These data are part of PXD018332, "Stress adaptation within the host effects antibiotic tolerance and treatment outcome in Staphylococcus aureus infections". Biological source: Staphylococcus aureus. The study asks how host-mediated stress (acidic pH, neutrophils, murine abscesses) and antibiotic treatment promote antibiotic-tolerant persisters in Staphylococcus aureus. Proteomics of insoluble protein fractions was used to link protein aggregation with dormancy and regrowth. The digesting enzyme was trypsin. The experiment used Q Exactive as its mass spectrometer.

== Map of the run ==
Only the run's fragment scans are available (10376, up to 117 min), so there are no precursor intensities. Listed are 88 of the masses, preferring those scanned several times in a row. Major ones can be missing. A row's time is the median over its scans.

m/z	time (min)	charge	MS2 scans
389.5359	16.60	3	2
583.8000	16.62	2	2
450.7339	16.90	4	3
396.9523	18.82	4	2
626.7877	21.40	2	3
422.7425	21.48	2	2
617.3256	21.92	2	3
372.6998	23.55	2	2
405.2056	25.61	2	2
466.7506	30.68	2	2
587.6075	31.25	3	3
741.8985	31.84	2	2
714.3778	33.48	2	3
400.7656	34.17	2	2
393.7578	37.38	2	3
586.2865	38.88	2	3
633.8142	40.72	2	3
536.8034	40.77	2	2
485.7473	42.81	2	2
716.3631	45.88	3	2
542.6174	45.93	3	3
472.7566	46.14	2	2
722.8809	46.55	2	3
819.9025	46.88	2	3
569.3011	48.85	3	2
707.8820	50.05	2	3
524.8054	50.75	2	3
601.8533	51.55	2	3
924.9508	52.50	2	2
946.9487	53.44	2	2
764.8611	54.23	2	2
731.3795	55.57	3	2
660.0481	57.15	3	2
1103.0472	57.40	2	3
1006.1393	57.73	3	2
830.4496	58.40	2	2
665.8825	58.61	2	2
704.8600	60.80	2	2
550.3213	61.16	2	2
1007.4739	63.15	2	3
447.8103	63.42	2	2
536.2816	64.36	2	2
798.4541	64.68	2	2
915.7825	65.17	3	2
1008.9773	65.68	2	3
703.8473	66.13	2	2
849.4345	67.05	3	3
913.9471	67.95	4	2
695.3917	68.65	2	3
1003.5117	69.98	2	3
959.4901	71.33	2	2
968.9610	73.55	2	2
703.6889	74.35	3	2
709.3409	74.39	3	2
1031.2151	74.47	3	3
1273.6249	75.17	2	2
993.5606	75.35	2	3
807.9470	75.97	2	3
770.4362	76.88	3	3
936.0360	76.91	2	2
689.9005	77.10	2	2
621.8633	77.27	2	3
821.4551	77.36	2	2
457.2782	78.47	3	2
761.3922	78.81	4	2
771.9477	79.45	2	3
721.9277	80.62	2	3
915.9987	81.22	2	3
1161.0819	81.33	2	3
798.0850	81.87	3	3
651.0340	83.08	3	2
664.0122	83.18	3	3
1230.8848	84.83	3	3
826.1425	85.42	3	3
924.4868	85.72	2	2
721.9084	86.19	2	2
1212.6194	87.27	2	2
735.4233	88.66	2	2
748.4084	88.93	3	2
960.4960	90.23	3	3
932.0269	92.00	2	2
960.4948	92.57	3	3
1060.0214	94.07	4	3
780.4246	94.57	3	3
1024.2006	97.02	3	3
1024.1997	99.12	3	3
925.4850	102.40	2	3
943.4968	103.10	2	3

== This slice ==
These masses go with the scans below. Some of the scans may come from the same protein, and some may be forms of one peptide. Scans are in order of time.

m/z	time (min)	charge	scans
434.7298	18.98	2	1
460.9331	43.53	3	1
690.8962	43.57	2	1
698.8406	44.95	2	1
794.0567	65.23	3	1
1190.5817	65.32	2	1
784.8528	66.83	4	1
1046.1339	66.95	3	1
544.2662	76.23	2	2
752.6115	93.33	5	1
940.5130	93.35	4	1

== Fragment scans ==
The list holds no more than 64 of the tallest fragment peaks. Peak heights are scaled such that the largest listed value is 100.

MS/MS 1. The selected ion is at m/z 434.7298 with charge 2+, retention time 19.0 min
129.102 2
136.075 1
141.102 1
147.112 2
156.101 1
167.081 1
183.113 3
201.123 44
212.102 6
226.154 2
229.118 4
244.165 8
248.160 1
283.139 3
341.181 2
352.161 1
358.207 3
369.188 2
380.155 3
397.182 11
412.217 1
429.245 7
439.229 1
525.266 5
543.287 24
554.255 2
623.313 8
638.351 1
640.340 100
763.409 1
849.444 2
Top candidate: DLPNANPK (secure, 99%)
Fragment ions: 640.34 is y6 | 201.12 is a2 | 543.29 is y5 | 397.18 is int(PNAN) | 244.17 is y2 | 623.31 is y6-NH3 | 429.25 is y4 | 212.10 is int(PN) | 229.12 is b2 | 283.14 is int(PNA) | 358.21 is y3 | 147.11 is y1 | 129.10 is y1-H2O | 226.15 is y2-H2O | 341.18 is y3-NH3 | 412.22 is y4-NH3

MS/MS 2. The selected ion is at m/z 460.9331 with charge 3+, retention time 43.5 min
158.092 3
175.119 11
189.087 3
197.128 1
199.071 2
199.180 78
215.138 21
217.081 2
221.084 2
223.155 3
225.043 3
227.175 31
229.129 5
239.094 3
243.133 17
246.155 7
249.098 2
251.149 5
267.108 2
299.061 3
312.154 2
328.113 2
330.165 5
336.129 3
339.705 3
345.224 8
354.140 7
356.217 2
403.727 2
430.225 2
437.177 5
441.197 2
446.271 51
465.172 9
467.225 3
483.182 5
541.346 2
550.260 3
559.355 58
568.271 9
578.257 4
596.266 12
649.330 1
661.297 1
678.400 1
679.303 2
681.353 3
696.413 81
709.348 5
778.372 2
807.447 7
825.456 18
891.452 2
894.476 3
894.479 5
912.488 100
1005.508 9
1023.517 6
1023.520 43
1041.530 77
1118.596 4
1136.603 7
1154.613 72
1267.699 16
Top candidate: LLIESEHLTVAR (secure, 99%)
Fragment ions: 912.49 is y8 | 696.41 is y6 | 199.18 is a2 | 1041.53 is y9 | 1154.61 is y10 | 559.36 is y5 | 446.27 is y4 | 1023.52 is y9-H2O | 227.18 is b2 | 215.14 is int(LT) | 825.46 is y7 | 243.13 is int(IE) | 1267.70 is y11 | 175.12 is y1 | 345.22 is y3 | 354.14 is int(SEH) | 1136.60 is y10-H2O | 246.16 is y2 | 807.45 is y7-H2O | 251.15 is int(HL) | 894.48 is y8-H2O | 483.18 is int(ESEH) | 229.13 is y2-NH3 | 330.17 is int(IES) | 339.71 is y6-H2O²⁺ | 467.23 is int(SEHL) | 158.09 is y1-NH3 | 223.16 is int(HL-CO) | 189.09 is int(ES-CO) | 336.13 is int(SEH-H2O) | 249.10 is int(EH-H2O) | 267.11 is int(EH) | 199.07 is int(ES-H2O) | 217.08 is int(ES) | 356.22 is int(LIE) | 541.35 is y5-H2O | 312.15 is int(IES-H2O) | 678.40 is y6-H2O | 197.13 is int(LT-H2O)

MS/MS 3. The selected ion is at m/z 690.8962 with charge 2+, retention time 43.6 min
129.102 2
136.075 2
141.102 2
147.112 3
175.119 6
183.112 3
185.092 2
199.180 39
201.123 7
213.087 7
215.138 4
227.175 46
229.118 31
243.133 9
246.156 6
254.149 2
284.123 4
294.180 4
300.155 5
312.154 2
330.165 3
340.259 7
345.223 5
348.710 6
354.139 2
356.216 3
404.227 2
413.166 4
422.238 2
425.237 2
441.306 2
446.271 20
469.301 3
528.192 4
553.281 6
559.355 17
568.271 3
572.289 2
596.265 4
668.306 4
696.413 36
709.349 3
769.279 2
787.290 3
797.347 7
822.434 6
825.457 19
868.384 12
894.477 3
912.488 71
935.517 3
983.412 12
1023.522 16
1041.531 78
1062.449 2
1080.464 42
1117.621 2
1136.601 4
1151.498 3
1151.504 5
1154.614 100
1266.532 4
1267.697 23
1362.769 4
The same neutral mass as scan 2, at another charge and at about the same time. The peaks in common include scan 2's y4, y5, y6, y7, y8, y9, y10 and y11.
Top candidate: LLIESEHLTVAR (secure, 99%)
Fragment ions: 1154.61 is y10 | 1041.53 is y9 | 912.49 is y8 | 227.18 is b2 | 199.18 is a2 | 696.41 is y6 | 1267.70 is y11 | 446.27 is y4 | 825.46 is y7 | 559.36 is y5 | 1023.52 is y9-H2O | 243.13 is int(IE) | 201.12 is int(TV) | 340.26 is b3 | 822.43 is b7 | 175.12 is y1 | 246.16 is y2 | 348.71 is y6²⁺ | 345.22 is y3 | 1136.60 is y10-H2O | 215.14 is int(LT) | 183.11 is int(TV-H2O) | 356.22 is int(LIE) | 469.30 is b4 | 935.52 is b8 | 330.17 is int(IES) | 894.48 is y8-H2O | 354.14 is int(SEH) | 1117.62 is b10-H2O | 404.23 is y7-H2O²⁺ | 312.15 is int(IES-H2O) | 441.31 is a4
Apparently also in the isolation window: IDAPDAEDMQFK, 2+, precursor 690.31. Ions: 147.11 is y1 | 229.12 is b2 | 294.18 is y2 | 300.16 is b3 | 422.24 is y3 | 553.28 is y4 | 668.31 is y5 | 797.35 is y6 | 868.38 is y7 | 983.41 is y8 | 1080.46 is y9 | 1151.50 is y10 | 1266.53 is y11

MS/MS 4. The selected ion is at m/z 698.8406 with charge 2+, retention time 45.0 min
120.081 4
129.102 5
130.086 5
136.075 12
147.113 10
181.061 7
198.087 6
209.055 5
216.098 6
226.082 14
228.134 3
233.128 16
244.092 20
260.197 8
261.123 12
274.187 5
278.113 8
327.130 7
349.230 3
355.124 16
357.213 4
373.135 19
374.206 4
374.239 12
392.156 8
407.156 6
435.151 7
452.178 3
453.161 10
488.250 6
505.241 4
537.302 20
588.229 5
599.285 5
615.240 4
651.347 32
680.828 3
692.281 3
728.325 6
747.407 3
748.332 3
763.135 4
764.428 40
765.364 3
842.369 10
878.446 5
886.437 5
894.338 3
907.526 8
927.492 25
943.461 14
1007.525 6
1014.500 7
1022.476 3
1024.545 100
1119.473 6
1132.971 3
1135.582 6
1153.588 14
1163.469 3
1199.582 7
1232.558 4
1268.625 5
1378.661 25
Top candidate: QDEPYLNYNLK (secure, 99%)
Fragment ions: 1024.55 is y8 | 764.43 is y6 | 651.35 is y5 | 927.49 is y7 | 244.09 is b2 | 537.30 is y4 | 373.14 is b3 | 233.13 is int(PY-CO) | 355.12 is b3-H2O | 226.08 is b2-H2O | 1153.59 is y9 | 374.24 is y3 | 136.08 is imm Y | 261.12 is int(PY) | 842.37 is b7-H2O | 453.16 is b4-NH3 | 147.11 is y1 | 392.16 is int(NYN) | 278.11 is int(NY) | 260.20 is y2 | 488.25 is int(PYLN) | 728.33 is b6-H2O | 1135.58 is y9-H2O | 1119.47 is b9-H2O | 1007.53 is y8-NH3 | 216.10 is a2 | 1268.63 is y10 | 130.09 is y1-NH3 | 129.10 is y1-H2O | 374.21 is y6-NH3²⁺ | 505.24 is int(LNYN) | 615.24 is b5-H2O | 1232.56 is b10-H2O | 357.21 is y3-NH3 | 747.41 is y6-NH3 | 452.18 is b4-H2O | 228.13 is int(LN)

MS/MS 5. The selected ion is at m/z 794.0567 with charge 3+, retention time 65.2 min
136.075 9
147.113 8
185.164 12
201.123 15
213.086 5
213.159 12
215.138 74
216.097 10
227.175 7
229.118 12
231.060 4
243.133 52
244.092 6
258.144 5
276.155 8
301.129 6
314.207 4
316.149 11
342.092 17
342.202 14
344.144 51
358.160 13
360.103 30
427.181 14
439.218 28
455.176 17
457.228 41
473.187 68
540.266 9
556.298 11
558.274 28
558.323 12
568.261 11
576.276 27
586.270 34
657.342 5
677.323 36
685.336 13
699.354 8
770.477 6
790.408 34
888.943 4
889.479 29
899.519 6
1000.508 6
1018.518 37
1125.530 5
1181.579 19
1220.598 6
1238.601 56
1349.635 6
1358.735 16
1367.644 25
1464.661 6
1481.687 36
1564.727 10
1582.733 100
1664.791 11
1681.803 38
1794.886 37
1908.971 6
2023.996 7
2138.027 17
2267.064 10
Top candidate: IEDDILVTNEGYEVLTHYEK (secure, 99%)
Fragment ions: 1582.73 is y13 | 215.14 is a2 | 473.19 is b4 | 1238.60 is y10 | 243.13 is b2 | 344.14 is int(DDI) | 457.23 is int(DDIL) | 1681.80 is y14 | 1794.89 is y15 | 1018.52 is y8 | 677.32 is y5 | 1481.69 is y12 | 790.41 is y6 | 586.27 is b5 | 360.10 is int(EDD) | 889.48 is y7 | 558.27 is a5 | 439.22 is y3 | 576.28 is y4 | 1367.64 is y11 | 1181.58 is y9 | 2138.03 is y18 | 342.09 is int(EDD-H2O) | 455.18 is b4-H2O | 201.12 is int(VT) | 342.20 is int(DIL) | 358.16 is b3 | 185.16 is int(LV-CO) | 213.16 is int(LV) | 229.12 is int(DI) | 568.26 is b5-H2O | 2267.06 is y19 | 1564.73 is y13-H2O | 216.10 is int(TN) | 136.08 is imm Y | 276.16 is y2 | 147.11 is y1 | 699.35 is b6 | 227.18 is int(IL) | 301.13 is int(HY) | 1220.60 is y10-H2O | 1464.66 is y12-NH3 | 1349.64 is y11-H2O | 1000.51 is y8-H2O | 244.09 is int(NE) | 1125.53 is b10-NH3 | 258.14 is y2-H2O | 231.06 is int(DD) | 888.94 is y15-H2O²⁺ | 314.21 is int(LVT)

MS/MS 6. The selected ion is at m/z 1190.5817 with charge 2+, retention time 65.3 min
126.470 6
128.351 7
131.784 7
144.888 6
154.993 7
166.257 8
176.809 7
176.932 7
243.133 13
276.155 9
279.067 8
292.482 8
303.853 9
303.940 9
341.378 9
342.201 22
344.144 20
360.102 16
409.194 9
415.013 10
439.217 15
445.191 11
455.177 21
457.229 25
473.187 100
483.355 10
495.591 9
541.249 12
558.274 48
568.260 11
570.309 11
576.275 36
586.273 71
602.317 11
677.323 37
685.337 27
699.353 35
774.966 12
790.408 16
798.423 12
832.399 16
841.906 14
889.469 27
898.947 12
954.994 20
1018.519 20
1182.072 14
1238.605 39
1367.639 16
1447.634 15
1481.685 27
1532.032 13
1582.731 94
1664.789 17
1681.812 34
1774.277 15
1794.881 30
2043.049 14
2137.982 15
Same neutral mass as scan 5, in a different charge state and at about the same time. Recurring here: scan 5's y7, y8, y10, y11, y12, y13, y14 and y15.
Top candidate: IEDDILVTNEGYEVLTHYEK (secure, 99%)
Fragment ions: 473.19 is b4 | 1582.73 is y13 | 586.27 is b5 | 558.27 is a5 | 1238.61 is y10 | 677.32 is y5 | 576.28 is y4 | 699.35 is b6 | 1681.81 is y14 | 1794.88 is y15 | 889.47 is y7 | 1481.69 is y12 | 457.23 is int(DDIL) | 342.20 is int(DIL) | 455.18 is b4-H2O | 344.14 is int(DDI) | 1018.52 is y8 | 1664.79 is y14-NH3 | 790.41 is y6 | 1367.64 is y11 | 832.40 is y14-H2O²⁺ | 360.10 is int(EDD) | 439.22 is y3 | 1182.07 is prec-NH3²⁺ | 243.13 is b2 | 798.42 is b7 | 445.19 is a4 | 568.26 is b5-H2O | 276.16 is y2

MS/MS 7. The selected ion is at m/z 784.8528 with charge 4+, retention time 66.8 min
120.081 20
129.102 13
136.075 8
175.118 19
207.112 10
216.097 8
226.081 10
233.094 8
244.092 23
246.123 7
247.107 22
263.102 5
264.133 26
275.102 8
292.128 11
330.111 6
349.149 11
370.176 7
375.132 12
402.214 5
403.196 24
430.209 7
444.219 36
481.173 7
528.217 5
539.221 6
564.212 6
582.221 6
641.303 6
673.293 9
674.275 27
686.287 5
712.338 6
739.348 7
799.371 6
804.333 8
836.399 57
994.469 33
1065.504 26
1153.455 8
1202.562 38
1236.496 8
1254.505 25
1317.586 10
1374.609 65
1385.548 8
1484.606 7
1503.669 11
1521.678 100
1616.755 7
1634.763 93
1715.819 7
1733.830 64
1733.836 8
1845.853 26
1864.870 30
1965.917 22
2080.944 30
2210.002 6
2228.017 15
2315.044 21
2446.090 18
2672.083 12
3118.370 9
Top candidate: QYGVNEMSFDTMVLFGDHAASPHGTPGDR (secure, 99%)
Fragment ions: 1521.68 is y15 | 1634.76 is y16 | 1374.61 is y14 | 836.40 is y8 | 1202.56 is y12 | 444.22 is y4 | 994.47 is y10 | 2080.94 is y20 | 1864.87 is y18 | 674.28 is b6-NH3 | 264.13 is a2 | 1065.50 is y11 | 1254.51 is b11-H2O | 244.09 is int(NE) | 1965.92 is y19 | 2315.04 is y22 | 120.08 is imm F | 175.12 is y1 | 2446.09 is y23 | 2228.02 is y21 | 375.13 is int(NEM) | 349.15 is b3 | 292.13 is b2 | 1503.67 is y15-H2O | 1317.59 is y13 | 226.08 is int(NE-H2O) | 673.29 is b6-H2O | 275.10 is b2-NH3 | 1733.84 is y17 | 216.10 is int(NE-CO) | 1153.46 is b10-H2O | 804.33 is b7-H2O | 1385.55 is b12-H2O | 136.08 is imm Y | 233.09 is int(TM) | 1616.76 is y16-H2O | 739.35 is y7 | 430.21 is b4-H2O | 370.18 is y7²⁺ | 1484.61 is b13-H2O | 481.17 is int(MSFD) | 1715.82 is y17-H2O | 2210.00 is y21-H2O | 263.10 is int(FD)

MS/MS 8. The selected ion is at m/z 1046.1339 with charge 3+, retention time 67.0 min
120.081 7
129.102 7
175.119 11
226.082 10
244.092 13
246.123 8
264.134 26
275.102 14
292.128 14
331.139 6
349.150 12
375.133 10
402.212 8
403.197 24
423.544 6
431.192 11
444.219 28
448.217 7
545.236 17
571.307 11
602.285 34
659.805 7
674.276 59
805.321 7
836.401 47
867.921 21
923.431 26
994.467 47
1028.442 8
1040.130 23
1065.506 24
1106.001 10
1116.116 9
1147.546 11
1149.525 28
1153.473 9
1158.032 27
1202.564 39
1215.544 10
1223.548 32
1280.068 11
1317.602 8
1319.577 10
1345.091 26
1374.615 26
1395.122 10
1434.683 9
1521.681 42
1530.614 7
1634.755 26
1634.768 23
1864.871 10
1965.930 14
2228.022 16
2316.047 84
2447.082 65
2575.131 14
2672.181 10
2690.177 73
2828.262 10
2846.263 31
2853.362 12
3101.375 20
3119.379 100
Same neutral mass as scan 7, at another charge and at about the same time. Recurring here: scan 7's y12, y13, y14, y15, y16, y18, y19 and y21.
Top candidate: QYGVNEMSFDTMVLFGDHAASPHGTPGDR (secure, 99%)
Fragment ions: 674.28 is b6-NH3 | 836.40 is y8 | 994.47 is y10 | 1521.68 is y15 | 1202.56 is y12 | 602.29 is y6 | 1223.55 is y23²⁺ | 444.22 is y4 | 1149.53 is y22-NH3²⁺ | 1158.03 is y22²⁺ | 923.43 is y9 | 1345.09 is y25²⁺ | 1374.62 is y14 | 264.13 is a2 | 1065.51 is y11 | 1634.77 is y16 | 1040.13 is prec-H2O³⁺ | 545.24 is b5-NH3 | 2228.02 is y21 | 292.13 is b2 | 1965.93 is y19 | 2575.13 is y24 | 275.10 is b2-NH3 | 244.09 is int(NE) | 349.15 is b3 | 431.19 is b4-NH3 | 175.12 is y1 | 1106.00 is y21-NH3²⁺ | 226.08 is int(NE-H2O) | 1864.87 is y18 | 375.13 is int(NEM) | 1317.60 is y13 | 448.22 is b4 | 805.32 is b7-NH3 | 120.08 is imm F | 331.14 is b3-H2O

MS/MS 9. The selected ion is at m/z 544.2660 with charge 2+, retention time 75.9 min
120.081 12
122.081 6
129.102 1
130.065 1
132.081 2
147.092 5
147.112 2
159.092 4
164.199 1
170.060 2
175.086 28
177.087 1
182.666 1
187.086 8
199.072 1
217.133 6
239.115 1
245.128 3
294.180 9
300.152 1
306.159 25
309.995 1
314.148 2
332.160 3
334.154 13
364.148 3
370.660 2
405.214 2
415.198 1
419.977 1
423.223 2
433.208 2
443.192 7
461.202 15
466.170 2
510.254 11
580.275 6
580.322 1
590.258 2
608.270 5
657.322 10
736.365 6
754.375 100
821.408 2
Top candidate: FWPFSEFK (secure, 99%)
Fragment ions: 754.38 is y6 | 306.16 is a2 | 461.20 is int(PFSE) | 334.15 is b2 | 120.08 is imm F | 510.25 is y4 | 657.32 is y5 | 294.18 is y2 | 217.13 is int(PF-CO) | 736.37 is y6-H2O | 608.27 is int(PFSEF) | 159.09 is imm W | 245.13 is int(PF) | 332.16 is int(PFS) | 364.15 is int(FSE) | 147.11 is y1 | 423.22 is y3 | 314.15 is int(PFS-H2O) | 405.21 is y3-H2O | 129.10 is y1-H2O

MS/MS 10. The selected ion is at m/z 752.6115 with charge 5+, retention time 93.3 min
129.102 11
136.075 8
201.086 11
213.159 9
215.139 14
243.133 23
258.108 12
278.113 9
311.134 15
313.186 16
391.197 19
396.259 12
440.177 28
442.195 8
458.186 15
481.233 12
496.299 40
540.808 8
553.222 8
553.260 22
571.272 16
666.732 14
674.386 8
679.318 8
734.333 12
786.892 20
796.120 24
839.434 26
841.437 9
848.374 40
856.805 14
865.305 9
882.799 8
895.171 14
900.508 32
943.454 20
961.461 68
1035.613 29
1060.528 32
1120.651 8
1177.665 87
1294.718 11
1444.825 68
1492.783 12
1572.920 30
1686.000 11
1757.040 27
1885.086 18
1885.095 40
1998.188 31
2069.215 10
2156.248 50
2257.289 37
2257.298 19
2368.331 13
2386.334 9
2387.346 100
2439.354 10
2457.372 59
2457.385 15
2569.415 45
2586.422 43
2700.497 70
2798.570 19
Top candidate: EAQEIYNIVLEAETSAIQAIKPGIPLKDIDHIAR (secure, 99%)
Fragment ions: 1177.67 is y10 | 1444.83 is y13 | 961.46 is b8 | 2156.25 is y20 | 2586.42 is y24 | 496.30 is y4 | 848.37 is b7 | 1885.10 is y17 | 900.51 is y25³⁺ | 1060.53 is b9 | 1998.19 is y18 | 1572.92 is y14 | 440.18 is b4-H2O | 1757.04 is y16 | 839.43 is y7 | 796.12 is y22³⁺ | 243.13 is int(EI) | 553.26 is b5-H2O | 943.45 is b8-H2O | 391.20 is int(IYN) | 2257.30 is y21 | 2798.57 is y26 | 571.27 is b5 | 313.19 is int(AIQ) | 311.13 is b3-H2O | 458.19 is b4 | 2457.39 is y23 | 215.14 is int(EI-CO) | 666.73 is y18³⁺ | 2368.33 is y22-H2O | 258.11 is int(QE) | 396.26 is int(IKPG) | 734.33 is b6 | 1686.00 is y15 | 201.09 is b2 | 2439.35 is y23-H2O | 2069.22 is y19 | 213.16 is int(IV) | 278.11 is int(YN) | 2386.33 is y22 | 136.08 is imm Y | 540.81 is y9²⁺ | 674.39 is y12²⁺

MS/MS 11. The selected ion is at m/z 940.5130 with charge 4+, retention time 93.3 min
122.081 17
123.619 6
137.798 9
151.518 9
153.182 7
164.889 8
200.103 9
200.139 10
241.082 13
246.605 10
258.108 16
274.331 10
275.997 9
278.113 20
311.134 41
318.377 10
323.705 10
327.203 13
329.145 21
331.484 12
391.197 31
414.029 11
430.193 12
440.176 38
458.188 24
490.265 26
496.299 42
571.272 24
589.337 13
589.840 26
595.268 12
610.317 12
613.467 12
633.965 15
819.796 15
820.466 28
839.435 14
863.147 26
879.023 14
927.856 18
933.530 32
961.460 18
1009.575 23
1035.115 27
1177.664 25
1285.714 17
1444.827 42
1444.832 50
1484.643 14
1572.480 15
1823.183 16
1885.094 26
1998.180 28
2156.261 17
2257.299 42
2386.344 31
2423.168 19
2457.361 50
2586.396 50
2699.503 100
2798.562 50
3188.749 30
The same neutral mass as scan 10, at another charge and at about the same time. The peaks in common include that scan's y17, y18, y20, y21, y22, y23, y24 and y26.
Top candidate: EAQEIYNIVLEAETSAIQAIKPGIPLKDIDHIAR (secure, 98%)
Fragment ions: 2699.50 is y25 | 2586.40 is y24 | 2798.56 is y26 | 2457.36 is y23 | 496.30 is y4 | 2257.30 is y21 | 1444.83 is y13 | 311.13 is b3-H2O | 440.18 is b4-H2O | 933.53 is y26³⁺ | 2386.34 is y22 | 391.20 is int(IYN) | 3188.75 is y29 | 1998.18 is y18 | 1035.12 is y19²⁺ | 490.27 is int(YNIV) | 1885.09 is y17 | 1177.66 is y10 | 571.27 is b5 | 458.19 is b4 | 329.15 is b3 | 278.11 is int(YN) | 961.46 is b8 | 2156.26 is y20 | 258.11 is int(QE) | 819.80 is y23³⁺ | 879.02 is y16²⁺ | 839.44 is y7 | 589.34 is y10²⁺ | 327.20 is int(NIV) | 430.19 is a4 | 200.10 is int(AQ)

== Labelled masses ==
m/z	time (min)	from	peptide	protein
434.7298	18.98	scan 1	DLPNANPK	spsB
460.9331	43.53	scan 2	LLIESEHLTVAR	SAV1708
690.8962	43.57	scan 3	LLIESEHLTVAR	SAV1708
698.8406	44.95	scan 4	QDEPYLNYNLK	spsB
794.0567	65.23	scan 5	IEDDILVTNEGYEVLTHYEK	SAV1708
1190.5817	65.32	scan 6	IEDDILVTNEGYEVLTHYEK	SAV1708
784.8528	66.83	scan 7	QYGVNEMSFDTMVLFGDHAASPHGTPGDR	SAV1708
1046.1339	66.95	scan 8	QYGVNEMSFDTMVLFGDHAASPHGTPGDR	SAV1708
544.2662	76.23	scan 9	FWPFSEFK	spsB
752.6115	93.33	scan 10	EAQEIYNIVLEAETSAIQAIKPGIPLKDIDHIAR	SAV1708
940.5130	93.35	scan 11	EAQEIYNIVLEAETSAIQAIKPGIPLKDIDHIAR	SAV1708

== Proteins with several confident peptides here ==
- Scans 1, 4 and 9: 3 peptides of Signal peptidase IB (spsB, P0A070). These scans cover residues 101-111, 126-133 and 174-181 of its 191 residues.
- Scans 2, 3, 5, 6, 7, 8, 10 and 11: 4 peptides of Uncharacterized peptidase SAV1708 (SAV1708, Q99TF5). These scans cover residues 93-104, 176-204, 239-272 and 332-351 of its 351 residues.